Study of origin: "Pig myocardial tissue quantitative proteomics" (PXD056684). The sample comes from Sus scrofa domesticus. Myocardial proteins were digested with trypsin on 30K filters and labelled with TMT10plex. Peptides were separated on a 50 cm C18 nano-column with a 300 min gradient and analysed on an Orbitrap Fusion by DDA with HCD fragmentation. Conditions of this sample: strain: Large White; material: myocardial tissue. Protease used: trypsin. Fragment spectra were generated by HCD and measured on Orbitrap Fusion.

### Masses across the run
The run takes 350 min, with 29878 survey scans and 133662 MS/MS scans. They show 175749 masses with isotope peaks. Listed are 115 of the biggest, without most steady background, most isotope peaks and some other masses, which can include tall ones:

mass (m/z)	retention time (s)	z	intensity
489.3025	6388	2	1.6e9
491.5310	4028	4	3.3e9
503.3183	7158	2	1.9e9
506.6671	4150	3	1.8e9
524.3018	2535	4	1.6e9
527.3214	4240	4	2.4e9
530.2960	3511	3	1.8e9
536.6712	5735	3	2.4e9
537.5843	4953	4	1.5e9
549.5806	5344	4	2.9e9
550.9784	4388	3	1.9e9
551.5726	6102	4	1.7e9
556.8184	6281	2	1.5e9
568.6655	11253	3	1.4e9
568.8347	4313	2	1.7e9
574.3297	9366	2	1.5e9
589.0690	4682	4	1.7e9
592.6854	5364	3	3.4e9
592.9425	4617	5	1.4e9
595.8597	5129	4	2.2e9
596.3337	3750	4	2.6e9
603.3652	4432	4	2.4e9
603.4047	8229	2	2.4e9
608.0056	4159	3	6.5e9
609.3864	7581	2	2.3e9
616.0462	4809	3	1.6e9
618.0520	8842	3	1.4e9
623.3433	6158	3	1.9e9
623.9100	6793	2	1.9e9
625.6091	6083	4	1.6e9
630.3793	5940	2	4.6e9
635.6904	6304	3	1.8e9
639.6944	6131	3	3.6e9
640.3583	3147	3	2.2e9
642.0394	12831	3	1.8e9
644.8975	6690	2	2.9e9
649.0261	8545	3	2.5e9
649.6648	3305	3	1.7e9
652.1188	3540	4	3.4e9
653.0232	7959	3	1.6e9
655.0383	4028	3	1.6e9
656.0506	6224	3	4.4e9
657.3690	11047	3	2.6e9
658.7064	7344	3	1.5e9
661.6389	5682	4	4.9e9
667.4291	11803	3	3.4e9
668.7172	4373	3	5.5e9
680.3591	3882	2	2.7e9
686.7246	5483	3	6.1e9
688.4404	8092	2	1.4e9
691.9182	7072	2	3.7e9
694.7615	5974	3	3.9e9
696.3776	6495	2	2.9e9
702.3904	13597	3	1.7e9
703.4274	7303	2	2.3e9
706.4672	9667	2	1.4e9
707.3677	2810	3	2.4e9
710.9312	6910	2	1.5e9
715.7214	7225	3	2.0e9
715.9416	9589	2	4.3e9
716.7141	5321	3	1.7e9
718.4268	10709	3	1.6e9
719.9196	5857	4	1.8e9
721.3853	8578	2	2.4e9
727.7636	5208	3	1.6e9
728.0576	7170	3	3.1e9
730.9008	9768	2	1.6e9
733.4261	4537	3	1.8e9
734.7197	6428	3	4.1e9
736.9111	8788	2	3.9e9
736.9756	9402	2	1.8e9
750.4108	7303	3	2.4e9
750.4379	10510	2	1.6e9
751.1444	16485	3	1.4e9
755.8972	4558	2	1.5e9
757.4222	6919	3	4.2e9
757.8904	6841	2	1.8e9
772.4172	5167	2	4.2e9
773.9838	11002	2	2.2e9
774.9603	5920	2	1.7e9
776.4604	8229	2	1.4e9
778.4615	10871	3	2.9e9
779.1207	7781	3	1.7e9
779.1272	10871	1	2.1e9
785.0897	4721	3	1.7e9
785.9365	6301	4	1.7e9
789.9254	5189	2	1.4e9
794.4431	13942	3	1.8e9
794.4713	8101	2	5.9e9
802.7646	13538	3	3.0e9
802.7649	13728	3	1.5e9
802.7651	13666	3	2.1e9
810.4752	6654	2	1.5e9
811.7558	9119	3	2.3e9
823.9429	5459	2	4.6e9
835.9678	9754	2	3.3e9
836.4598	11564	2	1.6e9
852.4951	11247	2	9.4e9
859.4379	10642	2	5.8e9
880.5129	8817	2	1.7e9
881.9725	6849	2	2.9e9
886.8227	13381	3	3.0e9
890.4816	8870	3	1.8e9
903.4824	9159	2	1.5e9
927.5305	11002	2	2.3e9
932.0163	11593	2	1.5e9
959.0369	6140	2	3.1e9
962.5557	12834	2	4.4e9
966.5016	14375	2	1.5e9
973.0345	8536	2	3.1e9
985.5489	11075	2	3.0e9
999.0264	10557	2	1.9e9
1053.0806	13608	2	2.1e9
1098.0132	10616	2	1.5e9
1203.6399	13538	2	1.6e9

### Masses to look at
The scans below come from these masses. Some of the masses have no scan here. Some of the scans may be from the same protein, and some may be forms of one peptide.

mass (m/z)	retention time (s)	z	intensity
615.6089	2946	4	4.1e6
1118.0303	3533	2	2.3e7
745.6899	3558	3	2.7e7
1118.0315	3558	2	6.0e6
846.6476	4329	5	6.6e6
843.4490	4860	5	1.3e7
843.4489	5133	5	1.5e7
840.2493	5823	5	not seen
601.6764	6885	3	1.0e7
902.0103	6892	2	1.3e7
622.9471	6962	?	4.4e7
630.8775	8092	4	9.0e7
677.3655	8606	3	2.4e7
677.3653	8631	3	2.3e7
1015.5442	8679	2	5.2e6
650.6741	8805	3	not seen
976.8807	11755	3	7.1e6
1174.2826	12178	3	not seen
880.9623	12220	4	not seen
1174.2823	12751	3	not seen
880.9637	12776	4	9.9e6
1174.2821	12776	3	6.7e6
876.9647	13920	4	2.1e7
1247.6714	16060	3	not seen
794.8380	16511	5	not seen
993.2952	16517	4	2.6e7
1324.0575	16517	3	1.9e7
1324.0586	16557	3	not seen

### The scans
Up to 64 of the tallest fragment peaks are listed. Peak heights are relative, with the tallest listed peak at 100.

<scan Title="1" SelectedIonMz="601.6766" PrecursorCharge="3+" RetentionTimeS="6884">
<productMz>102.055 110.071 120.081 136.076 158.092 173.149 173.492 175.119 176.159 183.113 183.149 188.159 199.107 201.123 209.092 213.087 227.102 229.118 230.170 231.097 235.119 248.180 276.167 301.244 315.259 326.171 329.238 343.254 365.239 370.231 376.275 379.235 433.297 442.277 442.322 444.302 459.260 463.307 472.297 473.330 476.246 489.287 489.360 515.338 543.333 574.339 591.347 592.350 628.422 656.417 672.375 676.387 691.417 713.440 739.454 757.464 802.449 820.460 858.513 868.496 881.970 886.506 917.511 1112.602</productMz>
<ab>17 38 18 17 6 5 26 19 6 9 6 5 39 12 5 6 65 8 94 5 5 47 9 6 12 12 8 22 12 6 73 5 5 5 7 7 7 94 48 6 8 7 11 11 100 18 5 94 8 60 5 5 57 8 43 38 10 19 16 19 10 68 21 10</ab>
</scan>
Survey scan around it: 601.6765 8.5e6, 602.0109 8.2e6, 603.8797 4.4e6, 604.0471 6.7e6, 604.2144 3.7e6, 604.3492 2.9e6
Best hit: (tmt)-LEAITEPEVESK(tmt) (99%)
Source protein: Titin (A0A8D1CN76)
Fragment annotation:
543.333: b3
592.350: y3
463.307: y2
230.170: whole tag
376.275: y1
886.506: b6
227.102: internal EP
656.417: b4
691.417: y4
472.297: b2
739.454: b5-H2O
199.107: internal EP-CO
757.464: b5
343.254: b1
917.511: y6
820.460: y5
868.496: b6-H2O
574.339: y3-H2O
102.055: immonium E
858.513: a6
315.259: a1
326.171: internal PEV
201.123: internal EV-CO
515.338: a3
1112.602: b8
802.449: y5-H2O
229.118: internal EV
628.422: a4
444.302: a2
459.260: y6 2+
213.087: internal TE-H2O
231.097: internal TE
209.092: internal EP-H2O

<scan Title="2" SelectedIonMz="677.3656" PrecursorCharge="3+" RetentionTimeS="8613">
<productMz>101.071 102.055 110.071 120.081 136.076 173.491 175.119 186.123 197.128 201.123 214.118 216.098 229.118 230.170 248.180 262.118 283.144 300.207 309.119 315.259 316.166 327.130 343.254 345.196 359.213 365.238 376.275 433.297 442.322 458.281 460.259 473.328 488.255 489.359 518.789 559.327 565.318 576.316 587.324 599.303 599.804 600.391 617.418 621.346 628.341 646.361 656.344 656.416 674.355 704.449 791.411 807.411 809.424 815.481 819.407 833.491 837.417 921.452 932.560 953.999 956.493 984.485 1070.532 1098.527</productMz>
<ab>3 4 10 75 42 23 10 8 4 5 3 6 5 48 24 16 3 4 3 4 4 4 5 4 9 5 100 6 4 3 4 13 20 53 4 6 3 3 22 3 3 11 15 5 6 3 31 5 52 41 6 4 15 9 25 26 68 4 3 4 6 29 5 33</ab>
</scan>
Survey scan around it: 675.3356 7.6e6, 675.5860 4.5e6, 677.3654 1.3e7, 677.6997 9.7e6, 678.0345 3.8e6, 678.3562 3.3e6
Best hit: (tmt)-EEVSYFNVESQLK(tmt) (99%)
Source protein: Titin (A0A8D1CN76)
Fragment annotation:
376.275: y1
120.081: immonium F
837.417: b5
489.359: y2
674.355: b4
230.170: whole tag
136.076: immonium Y
704.449: y4
1098.527: b7
656.344: b4-H2O
984.485: b6
833.491: y5
819.407: b5-H2O
587.324: b3
488.255: b2
262.118: internal FN
809.424: a5
617.418: y3
600.391: y3-NH3
815.481: y5-H2O
359.213: b1
186.123: internal NV-CO
216.098: internal SQ
956.493: a6
559.327: a3
1070.532: a7
201.123: internal EV-CO
229.118: internal EV
460.259: a2
102.055: immonium E
646.361: a4
214.118: internal NV
932.560: y6
101.071: immonium Q

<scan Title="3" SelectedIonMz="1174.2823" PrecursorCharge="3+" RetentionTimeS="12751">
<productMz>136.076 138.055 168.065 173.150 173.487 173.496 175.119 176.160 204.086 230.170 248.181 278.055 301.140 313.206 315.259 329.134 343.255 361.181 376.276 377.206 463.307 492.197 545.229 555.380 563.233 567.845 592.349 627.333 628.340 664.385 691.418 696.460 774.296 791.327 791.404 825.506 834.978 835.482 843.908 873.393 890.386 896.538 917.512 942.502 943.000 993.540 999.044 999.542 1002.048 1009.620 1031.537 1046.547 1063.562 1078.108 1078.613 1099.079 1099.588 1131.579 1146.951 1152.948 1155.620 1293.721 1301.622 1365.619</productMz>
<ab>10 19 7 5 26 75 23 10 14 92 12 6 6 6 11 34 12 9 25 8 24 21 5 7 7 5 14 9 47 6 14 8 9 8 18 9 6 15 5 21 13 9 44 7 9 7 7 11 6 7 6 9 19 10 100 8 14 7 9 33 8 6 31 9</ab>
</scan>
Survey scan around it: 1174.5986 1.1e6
Compared with scan 1, this peptide measures about 1717.82 Da heavier. Shared peaks include scan 1's y1, y2, y3, y4 and y6.
Best hit: (tmt)-M(ox)QGEMDSLLDPQK(tmt)LEAITEPEVESK(tmt) (85%)
Source protein: Titin (A0A8D1CN76)
Fragment annotation:
1078.613: y15 2+
230.170: whole tag
917.512: y6
1152.948: parent-CH4SO 3+
1301.622: b10-CH4SO
376.276: y1
463.307: y2
873.393: b6-CH4SO
592.349: y3
691.418: y4
627.333: b4-CH4SO
825.506: internal PQK(tmt)LE
1365.619: b10
896.538: internal PQK(tmt)LEA
1046.547: y7
696.460: internal PQK(tmt)L
377.206: b1

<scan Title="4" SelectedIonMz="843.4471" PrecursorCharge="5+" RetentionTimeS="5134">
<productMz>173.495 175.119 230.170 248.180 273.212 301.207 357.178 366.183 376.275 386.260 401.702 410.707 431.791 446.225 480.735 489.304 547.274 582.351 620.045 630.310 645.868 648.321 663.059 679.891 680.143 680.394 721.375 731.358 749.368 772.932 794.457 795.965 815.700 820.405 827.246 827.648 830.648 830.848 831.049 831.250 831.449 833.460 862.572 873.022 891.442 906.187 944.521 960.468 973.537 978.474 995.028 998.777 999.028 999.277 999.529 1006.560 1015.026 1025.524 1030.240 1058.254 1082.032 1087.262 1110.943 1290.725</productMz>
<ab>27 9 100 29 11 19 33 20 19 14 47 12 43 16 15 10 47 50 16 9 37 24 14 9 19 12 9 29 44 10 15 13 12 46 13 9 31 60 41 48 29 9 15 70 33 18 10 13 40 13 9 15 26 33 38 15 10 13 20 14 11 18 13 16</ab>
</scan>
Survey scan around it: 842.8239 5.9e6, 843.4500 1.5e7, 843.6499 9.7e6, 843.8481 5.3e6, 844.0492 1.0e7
Best hit: (tmt)-AMDTTAASM(ox)AVSDEK(tmt)QDEIPK(tmt)PSEDK(tmt)EK(tmt) (99%)
Source protein: Titin (A0A8D1CN76)
Fragment annotation:
230.170: whole tag
873.022: y9 2+
830.848: parent-CH4SO 5+ isotope
582.351: y9 3+
831.250: parent-CH4SO 5+ 3rd isotope
547.274: b3
820.405: b6
749.368: b5
431.791: y3 2+
831.049: parent-CH4SO 5+ 2nd isotope
973.537: y17 3+
645.868: y7 2+
891.442: b7
830.648: parent-CH4SO 5+
731.358: b5-H2O
648.321: b4
1030.240: y19 3+
301.207: b1
376.275: y1
906.187: y15 3+
1290.725: y7
620.045: y10 3+
1006.560: y18 3+
862.572: y3
663.059: y11 3+
960.468: b8-H2O
978.474: b8
273.212: a1
489.304: y4 2+
944.521: y16 3+
630.310: b4-H2O
721.375: a5

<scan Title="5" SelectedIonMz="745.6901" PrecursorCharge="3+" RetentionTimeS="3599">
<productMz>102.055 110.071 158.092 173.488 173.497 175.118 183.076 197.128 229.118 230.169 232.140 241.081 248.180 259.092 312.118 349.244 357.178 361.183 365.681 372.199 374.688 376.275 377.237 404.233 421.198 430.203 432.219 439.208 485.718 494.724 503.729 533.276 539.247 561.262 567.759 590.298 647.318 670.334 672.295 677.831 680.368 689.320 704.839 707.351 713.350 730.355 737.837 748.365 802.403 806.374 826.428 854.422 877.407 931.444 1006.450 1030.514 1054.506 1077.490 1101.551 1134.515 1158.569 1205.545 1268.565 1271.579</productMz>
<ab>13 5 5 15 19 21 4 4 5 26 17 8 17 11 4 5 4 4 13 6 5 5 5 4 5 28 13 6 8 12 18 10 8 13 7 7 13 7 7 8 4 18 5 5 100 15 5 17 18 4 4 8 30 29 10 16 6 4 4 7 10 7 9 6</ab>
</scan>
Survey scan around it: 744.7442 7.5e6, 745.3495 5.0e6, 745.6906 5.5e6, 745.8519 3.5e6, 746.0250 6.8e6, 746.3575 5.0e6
Best hit: (tmt)-SSEGGTEEAGAVEIQEAEGR (99%)
Source protein: Titin (A0A8D1CN76)
Fragment annotation:
877.407: b7
931.444: y8
230.169: whole tag
175.118: y1
689.320: y6
802.403: y7
748.365: b6
232.140: y2
1030.514: y9
730.355: b6-H2O
647.318: b5
561.262: y5
432.219: y4
102.055: immonium E
259.092: internal EE
533.276: b3
1006.450: b8
1158.569: y11
241.081: internal EE-H2O
1205.545: b11
590.298: b4
672.295: y6-NH3
1134.515: b10
158.092: y1-NH3
229.118: internal VE
404.233: b2
1101.551: y10
1077.490: b9
361.183: y3
357.178: internal GAVE

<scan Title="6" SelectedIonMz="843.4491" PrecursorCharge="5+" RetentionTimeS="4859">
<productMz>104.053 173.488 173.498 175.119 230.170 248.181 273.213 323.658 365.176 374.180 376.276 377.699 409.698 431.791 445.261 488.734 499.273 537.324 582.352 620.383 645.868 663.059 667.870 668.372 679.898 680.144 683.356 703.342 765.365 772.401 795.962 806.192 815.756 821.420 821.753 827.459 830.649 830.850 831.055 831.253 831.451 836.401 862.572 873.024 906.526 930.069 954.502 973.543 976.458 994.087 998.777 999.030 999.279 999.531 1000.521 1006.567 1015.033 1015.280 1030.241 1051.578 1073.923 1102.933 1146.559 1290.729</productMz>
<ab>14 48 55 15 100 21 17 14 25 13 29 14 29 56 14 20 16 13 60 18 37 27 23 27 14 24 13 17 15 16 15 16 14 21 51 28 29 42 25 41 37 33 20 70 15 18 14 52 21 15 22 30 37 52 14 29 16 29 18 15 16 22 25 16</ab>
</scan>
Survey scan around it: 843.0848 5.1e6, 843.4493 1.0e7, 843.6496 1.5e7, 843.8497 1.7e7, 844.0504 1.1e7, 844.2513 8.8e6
Same precursor as scan 4, but 5 min earlier. A modification may sit on another residue here, which would move the fragments between the two sites. Shared peaks include scan 4's y7, y7 2+, y9 2+, y9 3+, y11 3+, y17 3+, y18 3+ and y19 3+.
Best hit: (tmt)-AM(ox)DTTAASMAVSDEK(tmt)QDEIPK(tmt)PSEDK(tmt)EK(tmt) (90%)
Source protein: Titin (A0A8D1CN76)
Fragment annotation:
230.170: whole tag
873.024: y9 2+
582.352: y9 3+
431.791: y3 2+
973.543: y17 3+
830.850: parent-CH4SO 5+ isotope
831.253: parent-CH4SO 5+ 3rd isotope
645.868: y7 2+
836.401: b6
1006.567: y18 3+
376.276: y1
830.649: parent-CH4SO 5+
663.059: y11 3+
831.055: parent-CH4SO 5+ 2nd isotope
1102.933: y21 3+
976.458: b8-H2O
862.572: y3
1030.241: y19 3+
273.213: a1
1290.729: y7
772.401: b6-CH4SO
1073.923: y20 3+
499.273: b3-CH4SO
994.087: y11 2+
765.365: b5
104.053: immonium M

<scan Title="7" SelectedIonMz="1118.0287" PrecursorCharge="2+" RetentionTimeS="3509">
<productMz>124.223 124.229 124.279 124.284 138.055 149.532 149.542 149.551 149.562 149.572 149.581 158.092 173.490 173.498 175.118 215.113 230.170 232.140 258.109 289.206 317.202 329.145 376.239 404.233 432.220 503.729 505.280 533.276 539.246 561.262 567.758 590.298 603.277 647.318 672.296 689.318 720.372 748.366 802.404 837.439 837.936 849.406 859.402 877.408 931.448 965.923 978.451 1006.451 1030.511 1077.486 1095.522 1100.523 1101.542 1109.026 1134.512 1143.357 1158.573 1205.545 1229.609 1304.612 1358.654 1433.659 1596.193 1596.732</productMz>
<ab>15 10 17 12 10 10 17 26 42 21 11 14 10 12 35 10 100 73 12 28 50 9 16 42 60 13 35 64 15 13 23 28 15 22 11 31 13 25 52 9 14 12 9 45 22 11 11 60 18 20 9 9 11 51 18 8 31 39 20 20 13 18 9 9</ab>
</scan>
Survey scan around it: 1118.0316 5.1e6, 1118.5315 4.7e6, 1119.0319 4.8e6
Same neutral mass as scan 5, at another charge, but 2 min earlier. Recurring here: scan 5's y4, y5, y6, y7, y8, y9, y10 and y11.
Best hit: (tmt)-SSEGGTEEAGAVEIQEAEGR (99%)
Source protein: Titin (A0A8D1CN76)
Fragment annotation:
230.170: whole tag
232.140: y2
533.276: b3
1006.451: b8
432.220: y4
802.404: y7
1109.026: parent-H2O 2+
317.202: b1
877.408: b7
404.233: b2
1205.545: b11
505.280: a3
175.118: y1
689.318: y6
1158.573: y11
590.298: b4
289.206: a1
748.366: b6
931.448: y8
647.318: b5
1077.486: b9
1304.612: b12
1229.609: y12
1134.512: b10
1433.659: b13
1030.511: y9
376.239: a2
158.092: y1-NH3
1358.654: y13
720.372: a6
561.262: y5
258.109: internal QE
1101.542: y10
978.451: a8
672.296: y6-NH3
215.113: y2-NH3
329.145: internal QEA
859.402: b7-H2O

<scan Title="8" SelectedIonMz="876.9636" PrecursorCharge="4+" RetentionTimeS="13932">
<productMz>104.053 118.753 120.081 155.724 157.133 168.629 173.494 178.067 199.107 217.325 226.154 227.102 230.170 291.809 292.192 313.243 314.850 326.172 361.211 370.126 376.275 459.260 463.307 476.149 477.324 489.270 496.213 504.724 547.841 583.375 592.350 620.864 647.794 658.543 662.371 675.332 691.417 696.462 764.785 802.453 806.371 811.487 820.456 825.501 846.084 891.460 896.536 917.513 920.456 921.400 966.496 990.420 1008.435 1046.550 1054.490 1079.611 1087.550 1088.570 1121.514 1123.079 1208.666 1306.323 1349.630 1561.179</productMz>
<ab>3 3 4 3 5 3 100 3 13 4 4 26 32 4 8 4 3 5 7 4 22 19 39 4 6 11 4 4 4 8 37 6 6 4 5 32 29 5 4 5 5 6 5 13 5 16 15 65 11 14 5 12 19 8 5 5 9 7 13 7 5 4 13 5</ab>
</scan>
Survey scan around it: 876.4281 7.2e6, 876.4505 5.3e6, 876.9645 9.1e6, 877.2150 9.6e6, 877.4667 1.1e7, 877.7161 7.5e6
Compared with scan 3, this peptide measures about 16.00 Da lighter. Shared peaks include that scan's y1, y2, y3, y4, y6 and y7. Shifted by that mass: that scan's b1 to 361.211, b10 to 1349.630.
Best hit: (tmt)-MQGEMDSLLDPQK(tmt)LEAITEPEVESK(tmt) (99%)
Source protein: Titin (A0A8D1CN76)
Fragment annotation:
917.513: y6
463.307: y2
592.350: y3
675.332: b4
230.170: whole tag
691.417: y4
227.102: internal EP
376.275: y1
1008.435: b7
459.260: y6 2+
896.536: internal PQK(tmt)LEA
921.400: b6
1121.514: b8
199.107: internal EP-CO
825.501: internal PQK(tmt)LE
1349.630: b10
990.420: b7-H2O
489.270: b2
583.375: internal PQK(tmt)
1046.550: y7
1123.079: b16 2+
361.211: b1
806.371: b5
820.456: y5
326.172: internal LDP
696.462: internal PQK(tmt)L
802.453: y5-H2O
966.496: b13 2+
104.053: immonium M

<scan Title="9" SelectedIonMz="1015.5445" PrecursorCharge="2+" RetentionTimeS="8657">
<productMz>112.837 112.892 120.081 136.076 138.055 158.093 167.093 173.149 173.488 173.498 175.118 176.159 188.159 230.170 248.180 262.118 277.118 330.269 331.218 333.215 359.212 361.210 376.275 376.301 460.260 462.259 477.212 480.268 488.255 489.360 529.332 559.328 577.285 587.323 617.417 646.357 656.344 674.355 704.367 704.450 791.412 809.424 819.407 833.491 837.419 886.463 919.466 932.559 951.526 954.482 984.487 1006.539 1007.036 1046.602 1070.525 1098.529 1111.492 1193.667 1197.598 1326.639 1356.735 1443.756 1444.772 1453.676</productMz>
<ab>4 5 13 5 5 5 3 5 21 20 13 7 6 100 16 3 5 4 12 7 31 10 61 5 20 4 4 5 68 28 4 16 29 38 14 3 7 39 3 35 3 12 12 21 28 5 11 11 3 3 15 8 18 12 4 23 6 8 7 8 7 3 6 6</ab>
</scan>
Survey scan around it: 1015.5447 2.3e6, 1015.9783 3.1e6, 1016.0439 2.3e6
Same neutral mass as scan 2, in a different charge state. Recurring here: that scan's b6, b7, y1, y2, y3, y4, y5 and y6.
Best hit: (tmt)-EEVSYFNVESQLK(tmt) (99%)
Source protein: Titin (A0A8D1CN76)
Fragment annotation:
230.170: whole tag
488.255: b2
376.275: y1
674.355: b4
587.323: b3
704.450: y4
359.212: b1
837.419: b5
489.360: y2
1098.529: b7
833.491: y5
460.260: a2
1007.036: parent-NH3 2+
559.328: a3
984.487: b6
617.417: y3
120.081: immonium F
809.424: a5
1046.602: y7
819.407: b5-H2O
331.218: a1
932.559: y6
1326.639: b9
1193.667: y8
1006.539: parent-H2O 2+
1356.735: y9
656.344: b4-H2O
1197.598: b8
136.076: immonium Y
646.357: a4
262.118: internal FN
1443.756: y10

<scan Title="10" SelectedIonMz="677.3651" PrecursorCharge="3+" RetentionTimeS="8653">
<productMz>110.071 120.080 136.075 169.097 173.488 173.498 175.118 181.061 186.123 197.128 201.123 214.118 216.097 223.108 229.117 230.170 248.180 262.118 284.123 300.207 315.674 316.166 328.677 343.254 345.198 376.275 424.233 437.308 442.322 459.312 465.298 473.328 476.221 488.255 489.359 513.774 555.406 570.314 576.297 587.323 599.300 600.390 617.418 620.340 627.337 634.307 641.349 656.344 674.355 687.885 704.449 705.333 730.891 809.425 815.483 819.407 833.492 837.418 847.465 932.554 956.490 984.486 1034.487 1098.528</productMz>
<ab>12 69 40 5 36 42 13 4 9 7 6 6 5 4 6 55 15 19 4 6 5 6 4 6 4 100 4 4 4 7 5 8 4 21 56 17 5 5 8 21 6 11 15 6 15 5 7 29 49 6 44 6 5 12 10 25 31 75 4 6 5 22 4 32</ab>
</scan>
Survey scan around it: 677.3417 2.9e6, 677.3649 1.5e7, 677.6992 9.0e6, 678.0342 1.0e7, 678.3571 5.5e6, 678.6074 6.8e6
Same neutral mass as scan 9, in a different charge state and at about the same time. Shared peaks include scan 9's b6, b7, y1, y2, y3, y4, y5 and y6.
Best hit: (tmt)-EEVSYFNVESQLK(tmt) (99%)
Source protein: Titin (A0A8D1CN76)
Fragment annotation:
376.275: y1
837.418: b5
120.080: immonium F
489.359: y2
230.170: whole tag
674.355: b4
704.449: y4
136.075: immonium Y
1098.528: b7
833.492: y5
656.344: b4-H2O
819.407: b5-H2O
984.486: b6
587.323: b3
488.255: b2
262.118: internal FN
617.418: y3
809.425: a5
600.390: y3-NH3
815.483: y5-H2O
186.123: internal NV-CO
201.123: internal EV-CO
229.117: internal EV
214.118: internal NV
932.554: y6
956.490: a6
216.097: internal SQ

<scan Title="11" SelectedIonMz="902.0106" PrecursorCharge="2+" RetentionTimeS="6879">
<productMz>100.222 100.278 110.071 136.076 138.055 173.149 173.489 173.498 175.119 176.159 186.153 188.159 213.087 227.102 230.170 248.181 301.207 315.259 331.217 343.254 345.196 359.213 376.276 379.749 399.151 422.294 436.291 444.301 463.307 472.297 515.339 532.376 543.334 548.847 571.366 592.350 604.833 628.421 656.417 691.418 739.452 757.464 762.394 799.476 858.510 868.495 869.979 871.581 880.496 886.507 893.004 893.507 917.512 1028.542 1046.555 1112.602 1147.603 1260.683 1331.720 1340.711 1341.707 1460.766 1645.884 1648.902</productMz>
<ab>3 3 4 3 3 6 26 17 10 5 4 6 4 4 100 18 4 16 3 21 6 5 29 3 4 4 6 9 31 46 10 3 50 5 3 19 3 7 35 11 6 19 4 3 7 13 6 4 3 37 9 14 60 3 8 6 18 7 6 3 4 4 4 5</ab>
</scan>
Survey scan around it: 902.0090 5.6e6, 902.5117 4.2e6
The same neutral mass as scan 1, in a different charge state and at about the same time. Shared peaks include scan 1's b5, b6, b8, y1, y2, y3, y4 and y6.
Best hit: (tmt)-LEAITEPEVESK(tmt) (99%)
Source protein: Titin (A0A8D1CN76)
Fragment annotation:
230.170: whole tag
917.512: y6
543.334: b3
472.297: b2
886.507: b6
656.417: b4
463.307: y2
376.276: y1
343.254: b1
592.350: y3
757.464: b5
1147.603: y8
315.259: a1
893.507: parent-H2O 2+ isotope
868.495: b6-H2O
691.418: y4
515.339: a3
893.004: parent-H2O 2+
444.301: a2
1046.555: y7
858.510: a6
628.421: a4
1260.683: y9
739.452: b5-H2O
1331.720: y10
1112.602: b8
227.102: internal EP
1460.766: y11
1341.707: b10 isotope
1028.542: y7-H2O
1340.711: b10

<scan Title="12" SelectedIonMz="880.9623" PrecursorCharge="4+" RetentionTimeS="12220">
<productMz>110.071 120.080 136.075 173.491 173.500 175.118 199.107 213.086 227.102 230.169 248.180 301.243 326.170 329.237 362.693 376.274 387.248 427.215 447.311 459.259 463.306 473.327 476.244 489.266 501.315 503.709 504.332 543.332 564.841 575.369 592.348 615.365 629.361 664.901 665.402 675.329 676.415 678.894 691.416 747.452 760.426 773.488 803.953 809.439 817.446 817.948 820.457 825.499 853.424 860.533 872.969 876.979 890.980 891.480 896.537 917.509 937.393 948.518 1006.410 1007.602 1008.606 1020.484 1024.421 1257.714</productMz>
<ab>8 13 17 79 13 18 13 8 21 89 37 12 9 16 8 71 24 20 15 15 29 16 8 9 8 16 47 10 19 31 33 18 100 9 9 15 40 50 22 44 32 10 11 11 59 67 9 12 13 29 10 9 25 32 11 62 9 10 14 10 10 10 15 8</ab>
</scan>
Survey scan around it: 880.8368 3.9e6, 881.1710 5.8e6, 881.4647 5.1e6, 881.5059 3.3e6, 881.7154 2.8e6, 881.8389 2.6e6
The same neutral mass as scan 3, in a different charge state, but 9 min earlier. A modification may sit on another residue here, which would move the fragments between the two sites. The peaks in common include that scan's y1, y2, y3, y4 and y6.
Best hit: (tmt)-MQGEM(ox)DSLLDPQK(tmt)LEAITEPEVESK(tmt) (90%)
Source protein: Titin (A0A8D1CN76)
Fragment annotation:
230.169: whole tag
376.274: y1
917.509: y6
592.348: y3
463.306: y2
691.416: y4
675.329: b4
1024.421: b7
459.259: y6 2+
1006.410: b7-H2O
489.266: b2
820.457: y5
937.393: b6

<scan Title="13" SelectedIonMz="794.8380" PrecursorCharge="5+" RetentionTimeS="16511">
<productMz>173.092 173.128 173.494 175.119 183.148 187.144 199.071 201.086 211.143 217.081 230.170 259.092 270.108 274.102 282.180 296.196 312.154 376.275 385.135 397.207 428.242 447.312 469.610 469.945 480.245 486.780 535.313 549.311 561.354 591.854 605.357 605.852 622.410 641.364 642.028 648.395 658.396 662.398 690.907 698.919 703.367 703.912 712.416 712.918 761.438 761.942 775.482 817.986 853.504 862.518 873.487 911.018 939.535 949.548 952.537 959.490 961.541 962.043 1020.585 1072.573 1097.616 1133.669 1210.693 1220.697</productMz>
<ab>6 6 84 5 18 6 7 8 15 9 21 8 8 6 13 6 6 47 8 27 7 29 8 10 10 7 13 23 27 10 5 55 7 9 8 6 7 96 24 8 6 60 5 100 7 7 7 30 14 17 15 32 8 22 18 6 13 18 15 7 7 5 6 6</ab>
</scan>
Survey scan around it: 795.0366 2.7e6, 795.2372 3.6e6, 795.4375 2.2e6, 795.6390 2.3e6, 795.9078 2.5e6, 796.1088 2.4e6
Best hit: (tmt)-SLREEGPVILTPLADTIAEEGDTISLASSITNAK(tmt) (99%)
Source protein: Titin (A0A8D1CN76)
Fragment annotation:
712.918: b11 2+
662.398: y4
703.912: b11-H2O 2+
605.852: b9 2+
376.275: y1
911.018: b15 2+
817.986: b13 2+
447.312: y2
397.207: internal PLAD
561.354: y3
549.311: b8 2+
949.548: y7
230.170: whole tag
952.537: b16-H2O 2+
183.148: internal PL-CO
962.043: b16 2+ isotope
862.518: y6
211.143: internal PL
1020.585: y8
853.504: b14 2+
961.541: b16 2+
282.180: internal PLA
217.081: internal DT
201.086: internal AE
259.092: internal EE
1097.616: b8
761.942: b12 2+ isotope
775.482: y5
658.396: y11-H2O 2+
761.438: b12 2+
199.071: internal DT-H2O
1210.693: b9
1220.697: y10
173.092: internal AE-CO
274.102: internal GDT
1133.669: y9

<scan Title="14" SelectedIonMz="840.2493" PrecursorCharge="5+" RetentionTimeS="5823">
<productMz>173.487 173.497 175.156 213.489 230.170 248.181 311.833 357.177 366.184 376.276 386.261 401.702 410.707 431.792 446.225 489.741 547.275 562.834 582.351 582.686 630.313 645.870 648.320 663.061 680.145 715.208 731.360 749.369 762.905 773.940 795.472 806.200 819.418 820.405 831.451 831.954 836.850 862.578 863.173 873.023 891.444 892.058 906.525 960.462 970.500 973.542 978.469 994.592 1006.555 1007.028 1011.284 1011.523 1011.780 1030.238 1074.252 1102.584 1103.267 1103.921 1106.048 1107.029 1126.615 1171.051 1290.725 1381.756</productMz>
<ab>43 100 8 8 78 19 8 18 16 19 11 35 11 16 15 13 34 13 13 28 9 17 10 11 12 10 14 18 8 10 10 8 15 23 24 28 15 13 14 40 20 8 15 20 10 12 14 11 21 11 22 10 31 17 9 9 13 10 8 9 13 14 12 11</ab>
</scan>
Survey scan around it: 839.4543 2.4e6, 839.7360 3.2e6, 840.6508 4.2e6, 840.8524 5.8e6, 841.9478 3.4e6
Compared with scan 4, the neutral mass is about 15.99 Da lighter. Shared peaks include that scan's y7, y7 2+, y9 2+, y9 3+, y11 3+, y17 3+, y18 3+ and y19 3+.
Best hit: (tmt)-AMDTTAASMAVSDEK(tmt)QDEIPK(tmt)PSEDK(tmt)EK(tmt) (99%)
Source protein: Titin (A0A8D1CN76)
Fragment annotation:
230.170: whole tag
873.023: y9 2+
547.275: b3
820.405: b6
1006.555: y18 3+
891.444: b7
960.462: b8-H2O
376.276: y1
749.369: b5
645.870: y7 2+
1030.238: y19 3+
431.792: y3 2+
836.850: parent-NH3 5+
731.360: b5-H2O
978.469: b8
863.173: y14 3+
1126.615: y22 3+
582.351: y9 3+
862.578: y3
973.542: y17 3+
1290.725: y7
663.061: y11 3+
648.320: b4
630.313: b4-H2O
1106.048: b17 2+

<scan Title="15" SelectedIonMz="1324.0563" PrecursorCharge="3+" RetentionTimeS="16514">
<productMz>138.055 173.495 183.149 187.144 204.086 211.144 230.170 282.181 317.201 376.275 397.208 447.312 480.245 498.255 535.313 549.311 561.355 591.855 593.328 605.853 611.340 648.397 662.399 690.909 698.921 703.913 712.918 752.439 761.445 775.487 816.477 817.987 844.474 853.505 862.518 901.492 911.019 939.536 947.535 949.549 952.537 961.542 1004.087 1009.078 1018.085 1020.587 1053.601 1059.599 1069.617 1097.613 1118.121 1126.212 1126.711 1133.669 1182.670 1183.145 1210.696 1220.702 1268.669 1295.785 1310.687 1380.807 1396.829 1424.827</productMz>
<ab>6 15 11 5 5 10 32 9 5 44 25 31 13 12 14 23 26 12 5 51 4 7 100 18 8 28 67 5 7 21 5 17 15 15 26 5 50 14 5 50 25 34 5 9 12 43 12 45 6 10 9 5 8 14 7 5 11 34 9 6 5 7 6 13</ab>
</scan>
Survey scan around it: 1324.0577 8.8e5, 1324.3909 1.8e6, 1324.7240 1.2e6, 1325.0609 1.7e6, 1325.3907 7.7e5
The same neutral mass as scan 13, in a different charge state and at about the same time. The peaks in common include scan 13's y3, y4, y5, y6, y7, y8, y9 and y10.
Best hit: (tmt)-SLREEGPVILTPLADTIAEEGDTISLASSITNAK(tmt) (99%)
Source protein: Titin (A0A8D1CN76)
Fragment annotation:
662.399: y4
712.918: b11 2+
605.853: b9 2+
911.019: b15 2+
949.549: y7
376.275: y1
1020.587: y8
1220.702: y10
961.542: b16 2+
230.170: whole tag
447.312: y2
703.913: b11-H2O 2+
862.518: y6
561.355: y3
397.208: internal PLAD
952.537: b16-H2O 2+
549.311: b8 2+
775.487: y5
817.987: b13 2+
853.505: b14 2+
844.474: b5
1133.669: y9
1424.827: b11
1018.085: b17 2+
1053.601: b18 2+
498.255: internal PLADT
183.149: internal PL-CO
1210.696: b9
1097.613: b8
211.144: internal PL
1009.078: b17-H2O 2+
1268.669: b22 2+
1118.121: b19 2+
282.181: internal PLA
761.445: b12 2+
1396.829: a11
1069.617: a8
1310.687: b23-NH3 2+
752.439: b12-H2O 2+
816.477: a5
901.492: b6
317.201: b1
611.340: internal PLADTI

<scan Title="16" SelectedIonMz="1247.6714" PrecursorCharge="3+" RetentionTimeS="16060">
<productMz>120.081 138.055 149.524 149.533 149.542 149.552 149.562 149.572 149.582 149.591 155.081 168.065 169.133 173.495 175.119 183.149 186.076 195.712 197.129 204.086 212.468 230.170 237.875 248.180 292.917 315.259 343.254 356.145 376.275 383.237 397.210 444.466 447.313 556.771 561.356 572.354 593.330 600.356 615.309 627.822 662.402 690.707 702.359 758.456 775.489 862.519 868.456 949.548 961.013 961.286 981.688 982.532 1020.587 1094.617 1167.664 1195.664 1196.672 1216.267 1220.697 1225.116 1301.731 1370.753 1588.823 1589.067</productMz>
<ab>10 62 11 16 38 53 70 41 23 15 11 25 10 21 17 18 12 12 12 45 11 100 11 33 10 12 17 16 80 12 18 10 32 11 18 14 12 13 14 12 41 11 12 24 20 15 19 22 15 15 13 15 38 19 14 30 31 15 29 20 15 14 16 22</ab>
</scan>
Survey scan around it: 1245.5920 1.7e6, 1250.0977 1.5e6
Against scan 15, this peptide measures about 229.15 Da lighter. The peaks in common include scan 15's y2, y3, y4, y5, y6, y7, y8 and y10. Shifted by that mass: scan 15's b5 to 615.309, b8 to 868.456, b11 to 1195.664.
Best hit: SLREEGPVILTPLADTIAEEGDTISLASSITNAK(tmt) (90%)
Source protein: Titin (A0A8D1CN76)
Fragment annotation:
230.170: whole tag
376.275: y1
662.402: y4
1020.587: y8
447.313: y2
1196.672: b11 isotope
1195.664: b11
1220.697: y10
758.456: y5-NH3
949.548: y7
775.489: y5
1094.617: b10
868.456: b8
397.210: internal PLAD
561.356: y3
862.519: y6
615.309: b5
1167.664: a11

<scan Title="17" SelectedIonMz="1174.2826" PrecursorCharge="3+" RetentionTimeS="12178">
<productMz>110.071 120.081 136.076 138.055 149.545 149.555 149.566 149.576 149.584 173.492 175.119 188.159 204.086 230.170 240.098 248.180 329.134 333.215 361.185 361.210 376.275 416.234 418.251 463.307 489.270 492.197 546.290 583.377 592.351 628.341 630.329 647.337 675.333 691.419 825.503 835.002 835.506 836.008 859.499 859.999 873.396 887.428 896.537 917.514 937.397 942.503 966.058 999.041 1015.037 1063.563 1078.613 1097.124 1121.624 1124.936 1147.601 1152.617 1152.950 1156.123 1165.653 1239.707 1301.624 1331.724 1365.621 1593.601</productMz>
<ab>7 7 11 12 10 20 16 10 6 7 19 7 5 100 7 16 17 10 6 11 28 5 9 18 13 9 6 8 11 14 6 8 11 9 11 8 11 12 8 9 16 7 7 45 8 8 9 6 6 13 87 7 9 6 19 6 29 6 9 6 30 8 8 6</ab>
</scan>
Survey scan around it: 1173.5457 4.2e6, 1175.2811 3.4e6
The same precursor as scan 3, but 10 min earlier. A modification may sit on another residue here, which would move the fragments between the two sites. Recurring here: that scan's b10, y1, y2, y3, y4, y6 and y15 2+.
Best hit: (tmt)-MQGEM(ox)DSLLDPQK(tmt)LEAITEPEVESK(tmt) (99%)
Source protein: Titin (A0A8D1CN76)
Fragment annotation:
230.170: whole tag
1078.613: y15 2+
917.514: y6
1301.624: b10-CH4SO
1152.950: parent-CH4SO 3+
376.275: y1
1147.601: y8
463.307: y2
873.396: b6-CH4SO
489.270: b2
592.351: y3
825.503: internal PQK(tmt)LE
675.333: b4
361.210: b1
333.215: a1
966.058: y13 2+
691.419: y4
1331.724: y10
647.337: a4
1365.621: b10
583.377: internal PQK(tmt)
937.397: b6
896.537: internal PQK(tmt)LEA
546.290: b3

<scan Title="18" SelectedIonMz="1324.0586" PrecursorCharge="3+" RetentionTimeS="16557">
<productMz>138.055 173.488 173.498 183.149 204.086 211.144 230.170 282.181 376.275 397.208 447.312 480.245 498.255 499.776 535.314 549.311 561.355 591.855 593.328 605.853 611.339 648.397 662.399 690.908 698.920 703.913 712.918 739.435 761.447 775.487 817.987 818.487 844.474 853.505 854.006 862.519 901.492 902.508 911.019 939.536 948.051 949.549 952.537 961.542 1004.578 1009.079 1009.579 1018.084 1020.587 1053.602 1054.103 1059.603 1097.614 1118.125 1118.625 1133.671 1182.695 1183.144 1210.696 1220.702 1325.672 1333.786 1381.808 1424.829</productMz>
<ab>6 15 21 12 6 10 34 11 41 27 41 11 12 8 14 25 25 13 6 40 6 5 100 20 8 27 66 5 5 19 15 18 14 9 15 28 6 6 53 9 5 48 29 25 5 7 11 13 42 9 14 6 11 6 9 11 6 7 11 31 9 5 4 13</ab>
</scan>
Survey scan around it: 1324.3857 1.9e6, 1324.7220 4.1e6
The same neutral mass as scan 13, at another charge. Recurring here: that scan's y3, y4, y5, y6, y7, y8, y9 and y10.
Best hit: (tmt)-SLREEGPVILTPLADTIAEEGDTISLASSITNAK(tmt) (99%)
Source protein: Titin (A0A8D1CN76)
Fragment annotation:
662.399: y4
712.918: b11 2+
911.019: b15 2+
949.549: y7
1020.587: y8
447.312: y2
376.275: y1
605.853: b9 2+
230.170: whole tag
1220.702: y10
952.537: b16-H2O 2+
862.519: y6
397.208: internal PLAD
703.913: b11-H2O 2+
549.311: b8 2+
561.355: y3
961.542: b16 2+
775.487: y5
818.487: b13 2+ isotope
854.006: b14 2+ isotope
817.987: b13 2+
1054.103: b18 2+ isotope
844.474: b5
1018.084: b17 2+
1424.829: b11
498.255: internal PLADT
183.149: internal PL-CO
1210.696: b9
1097.614: b8
282.181: internal PLA
1133.671: y9
1009.579: b17-NH3 2+
211.144: internal PL
1118.625: b19 2+ isotope
853.505: b14 2+
1053.602: b18 2+
499.776: b7 2+
1009.079: b17-H2O 2+
902.508: b15-NH3 2+
901.492: b6
611.339: internal PLADTI
1118.125: b19 2+
1182.695: a9
1333.786: y11
761.447: b12 2+

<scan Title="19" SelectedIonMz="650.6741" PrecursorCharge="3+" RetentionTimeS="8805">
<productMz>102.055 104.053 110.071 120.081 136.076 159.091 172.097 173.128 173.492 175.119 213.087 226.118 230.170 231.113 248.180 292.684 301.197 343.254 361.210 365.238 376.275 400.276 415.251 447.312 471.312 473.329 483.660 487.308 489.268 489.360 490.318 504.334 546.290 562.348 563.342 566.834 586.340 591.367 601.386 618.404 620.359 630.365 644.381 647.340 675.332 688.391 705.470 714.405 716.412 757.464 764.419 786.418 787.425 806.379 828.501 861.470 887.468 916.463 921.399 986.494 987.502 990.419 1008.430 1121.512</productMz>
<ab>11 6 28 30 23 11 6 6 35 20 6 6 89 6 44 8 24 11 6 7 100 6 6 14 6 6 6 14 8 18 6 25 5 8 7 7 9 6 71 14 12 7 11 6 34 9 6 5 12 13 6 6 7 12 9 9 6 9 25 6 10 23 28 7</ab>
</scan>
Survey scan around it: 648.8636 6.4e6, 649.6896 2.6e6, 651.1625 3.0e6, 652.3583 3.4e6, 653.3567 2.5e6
Compared with scan 8, this peptide measures about 1554.82 Da lighter. The peaks in common include that scan's b1, b2, b4, b5, b6, b7, b8 and y1.
Best hit: (tmt)-MQGEMDSLLDPQK(tmt) (99%)
Source protein: Titin (A0A8D1CN76)
Fragment annotation:
376.275: y1
230.170: whole tag
601.386: y3
675.332: b4
1008.430: b7
504.334: y2
921.399: b6
301.197: y3 2+
990.419: b7-H2O
487.308: y2-NH3
806.379: b5
716.412: y4
102.055: immonium E
489.268: b2
292.684: y3-NH3 2+
1121.512: b8
361.210: b1
415.251: y5 2+
213.087: internal DP
226.118: internal PQ
647.340: a4
104.053: immonium M
546.290: b3

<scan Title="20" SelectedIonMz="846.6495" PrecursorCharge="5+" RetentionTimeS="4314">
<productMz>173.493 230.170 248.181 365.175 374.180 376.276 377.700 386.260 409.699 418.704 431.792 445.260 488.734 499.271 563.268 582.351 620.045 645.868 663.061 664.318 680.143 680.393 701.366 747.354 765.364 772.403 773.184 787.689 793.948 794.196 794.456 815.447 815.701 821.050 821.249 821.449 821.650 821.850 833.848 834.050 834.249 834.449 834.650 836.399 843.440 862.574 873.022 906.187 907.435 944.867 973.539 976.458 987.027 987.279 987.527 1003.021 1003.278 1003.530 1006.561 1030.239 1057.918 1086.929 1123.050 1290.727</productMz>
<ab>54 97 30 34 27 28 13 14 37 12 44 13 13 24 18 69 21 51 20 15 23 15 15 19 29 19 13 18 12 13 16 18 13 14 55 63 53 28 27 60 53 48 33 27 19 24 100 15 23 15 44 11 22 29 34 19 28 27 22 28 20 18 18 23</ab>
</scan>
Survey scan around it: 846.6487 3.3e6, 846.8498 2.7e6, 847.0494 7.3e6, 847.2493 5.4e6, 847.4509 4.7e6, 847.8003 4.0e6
Compared with scan 6, the neutral mass is about 16.00 Da heavier. The peaks in common include that scan's y7, y7 2+, y9 2+, y9 3+, y11 3+, y17 3+, y18 3+ and y19 3+.
Best hit: (tmt)-AM(ox)DTTAASM(ox)AVSDEK(tmt)QDEIPK(tmt)PSEDK(tmt)EK(tmt) (99%)
Source protein: Titin (A0A8D1CN76)
Fragment annotation:
873.022: y9 2+
230.170: whole tag
582.351: y9 3+
834.050: parent-CH4SO 5+ isotope
834.249: parent-CH4SO 5+ 2nd isotope
645.868: y7 2+
834.449: parent-CH4SO 5+ 3rd isotope
431.792: y3 2+
973.539: y17 3+
765.364: b5
376.276: y1
1030.239: y19 3+
833.848: parent-CH4SO 5+
836.399: b6
862.574: y3
499.271: b3-CH4SO
1290.727: y7
907.435: b7
1006.561: y18 3+
620.045: y10 3+
663.061: y11 3+
843.440: b7-CH4SO
747.354: b5-H2O
772.403: b6-CH4SO
563.268: b3
701.366: b5-CH4SO
664.318: b4
906.187: y15 3+
976.458: b8-H2O

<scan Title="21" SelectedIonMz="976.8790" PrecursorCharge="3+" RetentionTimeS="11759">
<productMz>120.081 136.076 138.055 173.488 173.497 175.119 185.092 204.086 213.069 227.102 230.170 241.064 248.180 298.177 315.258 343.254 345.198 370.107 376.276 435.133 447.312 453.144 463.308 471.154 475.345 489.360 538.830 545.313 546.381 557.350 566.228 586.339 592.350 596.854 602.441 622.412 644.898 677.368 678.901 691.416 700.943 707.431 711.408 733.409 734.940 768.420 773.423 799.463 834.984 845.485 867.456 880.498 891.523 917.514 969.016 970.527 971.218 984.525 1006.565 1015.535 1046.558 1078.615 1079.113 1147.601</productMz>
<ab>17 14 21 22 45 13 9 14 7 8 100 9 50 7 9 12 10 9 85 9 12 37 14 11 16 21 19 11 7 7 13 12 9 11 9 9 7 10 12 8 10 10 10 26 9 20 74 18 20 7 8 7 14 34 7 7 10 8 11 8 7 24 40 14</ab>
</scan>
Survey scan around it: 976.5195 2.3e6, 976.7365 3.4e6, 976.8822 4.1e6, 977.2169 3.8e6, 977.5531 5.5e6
Relative to scan 8, the neutral mass is about 576.21 Da lighter. Shared peaks include scan 8's y1, y2, y3, y4, y6 and y7. Moved by the same mass, divided by the ion's charge: that scan's b6 to 345.198 (b1 here), b8 to 545.313 (b3 here), b10 to 773.423 (b5 here), b16 2+ to 834.984 (b11 2+ here).
Best hit: (tmt)-DSLLDPQK(tmt)LEAITEPEVESK(tmt) (99%)
Source protein: Titin (A0A8D1CN76)
Fragment annotation:
230.170: whole tag
376.276: y1
773.423: b5
1079.113: y15 2+ isotope
917.514: y6
1078.615: y15 2+
834.984: b11 2+
799.463: b10 2+
1147.601: y8
891.523: b12 2+
463.308: y2
1006.565: b14 2+
545.313: b3
345.198: b1
734.940: b9 2+
592.350: y3
691.416: y4
1046.558: y7

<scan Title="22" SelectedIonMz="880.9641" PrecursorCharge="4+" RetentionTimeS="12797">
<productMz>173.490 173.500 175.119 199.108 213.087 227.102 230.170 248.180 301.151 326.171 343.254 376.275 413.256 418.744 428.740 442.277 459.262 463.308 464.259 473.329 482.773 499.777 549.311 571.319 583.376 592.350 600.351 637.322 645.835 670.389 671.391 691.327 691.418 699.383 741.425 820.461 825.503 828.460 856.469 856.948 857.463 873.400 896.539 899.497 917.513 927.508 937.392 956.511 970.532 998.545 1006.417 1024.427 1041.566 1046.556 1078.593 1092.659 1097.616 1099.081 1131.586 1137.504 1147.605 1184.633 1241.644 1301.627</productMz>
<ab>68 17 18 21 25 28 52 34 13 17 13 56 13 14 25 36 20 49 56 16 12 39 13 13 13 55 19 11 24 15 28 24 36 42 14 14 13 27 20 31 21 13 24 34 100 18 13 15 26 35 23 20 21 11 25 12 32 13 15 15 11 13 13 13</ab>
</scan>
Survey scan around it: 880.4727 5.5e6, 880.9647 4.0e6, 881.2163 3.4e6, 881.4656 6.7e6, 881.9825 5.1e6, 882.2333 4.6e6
The same neutral mass as scan 17, at another charge, but 10 min later. A modification may sit on another residue here, which would move the fragments between the two sites. Shared peaks include scan 17's b6, y1, y2, y3, y4, y6 and y8.
Best hit: (tmt)-M(ox)QGEMDSLLDPQK(tmt)LEAITEPEVESK(tmt) (95%)
Source protein: Titin (A0A8D1CN76)
Fragment annotation:
917.513: y6
376.275: y1
592.350: y3
230.170: whole tag
463.308: y2
691.418: y4
899.497: y6-H2O
691.327: b4
896.539: internal PQK(tmt)LEA
1006.417: b7-H2O
1024.427: b7
459.262: y6 2+
326.171: internal LDP
1137.504: b8
820.461: y5
825.503: internal PQK(tmt)LE
937.392: b6
1301.627: b10-CH4SO
583.376: internal PQK(tmt)
873.400: b6-CH4SO
1147.605: y8
1046.556: y7

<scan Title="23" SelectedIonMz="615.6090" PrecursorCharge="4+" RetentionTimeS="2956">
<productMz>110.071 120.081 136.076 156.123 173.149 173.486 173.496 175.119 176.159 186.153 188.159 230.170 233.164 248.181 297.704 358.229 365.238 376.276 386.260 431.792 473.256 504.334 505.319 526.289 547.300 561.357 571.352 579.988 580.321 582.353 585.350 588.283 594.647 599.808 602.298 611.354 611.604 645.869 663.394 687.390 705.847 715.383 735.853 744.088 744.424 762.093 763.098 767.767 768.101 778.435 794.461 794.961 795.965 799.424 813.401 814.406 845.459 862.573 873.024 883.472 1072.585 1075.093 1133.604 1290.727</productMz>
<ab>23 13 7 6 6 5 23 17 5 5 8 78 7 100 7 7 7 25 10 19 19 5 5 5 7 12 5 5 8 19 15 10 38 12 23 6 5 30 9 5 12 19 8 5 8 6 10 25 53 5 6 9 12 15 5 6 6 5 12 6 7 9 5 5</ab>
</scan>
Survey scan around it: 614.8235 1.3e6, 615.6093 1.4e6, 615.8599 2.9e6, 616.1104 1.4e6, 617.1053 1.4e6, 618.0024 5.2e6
Relative to scan 14, this peptide measures about 1737.80 Da lighter. The peaks in common include scan 14's y1, y3, y3 2+, y7, y7 2+, y9 2+ and y9 3+.
Best hit: (tmt)-QDEIPK(tmt)PSEDK(tmt)EK(tmt) (99%)
Source protein: Titin (A0A8D1CN76)
Fragment annotation:
230.170: whole tag
645.869: y7 2+
376.276: y1
602.298: b3
431.792: y3 2+
715.383: b4
473.256: b2
582.353: y9 3+
585.350: b6 2+
799.424: b10 2+
873.024: y9 2+
358.229: b1
883.472: internal PK(tmt)PSED
611.354: parent-NH3 4+
687.390: a4
1290.727: y7
862.573: y3
611.604: parent-NH3 4+ isotope
505.319: y2

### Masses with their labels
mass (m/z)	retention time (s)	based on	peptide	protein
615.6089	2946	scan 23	(tmt)-QDEIPK(tmt)PSEDK(tmt)EK(tmt)	Titin (A0A8D1CN76)
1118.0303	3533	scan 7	(tmt)-SSEGGTEEAGAVEIQEAEGR	Titin (A0A8D1CN76)
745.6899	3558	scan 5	(tmt)-SSEGGTEEAGAVEIQEAEGR	Titin (A0A8D1CN76)
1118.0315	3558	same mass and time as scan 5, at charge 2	(tmt)-SSEGGTEEAGAVEIQEAEGR	Titin (A0A8D1CN76)
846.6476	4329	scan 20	(tmt)-AM(ox)DTTAASM(ox)AVSDEK(tmt)QDEIPK(tmt)PSEDK(tmt)EK(tmt)	Titin (A0A8D1CN76)
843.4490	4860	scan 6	(tmt)-AM(ox)DTTAASMAVSDEK(tmt)QDEIPK(tmt)PSEDK(tmt)EK(tmt)	Titin (A0A8D1CN76)
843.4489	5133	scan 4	(tmt)-AMDTTAASM(ox)AVSDEK(tmt)QDEIPK(tmt)PSEDK(tmt)EK(tmt)	Titin (A0A8D1CN76)
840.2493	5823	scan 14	(tmt)-AMDTTAASMAVSDEK(tmt)QDEIPK(tmt)PSEDK(tmt)EK(tmt)	Titin (A0A8D1CN76)
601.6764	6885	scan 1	(tmt)-LEAITEPEVESK(tmt)	Titin (A0A8D1CN76)
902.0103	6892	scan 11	(tmt)-LEAITEPEVESK(tmt)	Titin (A0A8D1CN76)
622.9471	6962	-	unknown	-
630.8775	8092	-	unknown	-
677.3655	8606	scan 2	(tmt)-EEVSYFNVESQLK(tmt)	Titin (A0A8D1CN76)
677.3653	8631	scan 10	(tmt)-EEVSYFNVESQLK(tmt)	Titin (A0A8D1CN76)
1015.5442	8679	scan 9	(tmt)-EEVSYFNVESQLK(tmt)	Titin (A0A8D1CN76)
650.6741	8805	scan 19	(tmt)-MQGEMDSLLDPQK(tmt)	Titin (A0A8D1CN76)
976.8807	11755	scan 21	(tmt)-DSLLDPQK(tmt)LEAITEPEVESK(tmt)	Titin (A0A8D1CN76)
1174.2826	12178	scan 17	(tmt)-MQGEM(ox)DSLLDPQK(tmt)LEAITEPEVESK(tmt)	Titin (A0A8D1CN76)
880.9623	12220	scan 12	(tmt)-MQGEM(ox)DSLLDPQK(tmt)LEAITEPEVESK(tmt)	Titin (A0A8D1CN76)
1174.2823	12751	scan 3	(tmt)-M(ox)QGEMDSLLDPQK(tmt)LEAITEPEVESK(tmt)	Titin (A0A8D1CN76)
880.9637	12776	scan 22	(tmt)-M(ox)QGEMDSLLDPQK(tmt)LEAITEPEVESK(tmt)	Titin (A0A8D1CN76)
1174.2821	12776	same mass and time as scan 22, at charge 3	(tmt)-M(ox)QGEMDSLLDPQK(tmt)LEAITEPEVESK(tmt)	Titin (A0A8D1CN76)
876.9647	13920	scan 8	(tmt)-MQGEMDSLLDPQK(tmt)LEAITEPEVESK(tmt)	Titin (A0A8D1CN76)
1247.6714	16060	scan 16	SLREEGPVILTPLADTIAEEGDTISLASSITNAK(tmt)	Titin (A0A8D1CN76)
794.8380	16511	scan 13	(tmt)-SLREEGPVILTPLADTIAEEGDTISLASSITNAK(tmt)	Titin (A0A8D1CN76)
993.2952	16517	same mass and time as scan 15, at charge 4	(tmt)-SLREEGPVILTPLADTIAEEGDTISLASSITNAK(tmt)	Titin (A0A8D1CN76)
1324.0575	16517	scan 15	(tmt)-SLREEGPVILTPLADTIAEEGDTISLASSITNAK(tmt)	Titin (A0A8D1CN76)
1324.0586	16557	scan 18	(tmt)-SLREEGPVILTPLADTIAEEGDTISLASSITNAK(tmt)	Titin (A0A8D1CN76)

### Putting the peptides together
- Scans 1, 2, 3, 4, 5, 6, 7, 8, 9, 10, 11, 12, 13, 14, 15, 16, 17, 18, 19, 20, 21, 22 and 23: 9 peptides of Titin (A0A8D1CN76). These scans cover residues 4239-4263 and 4269-4363 of its 27023 residues.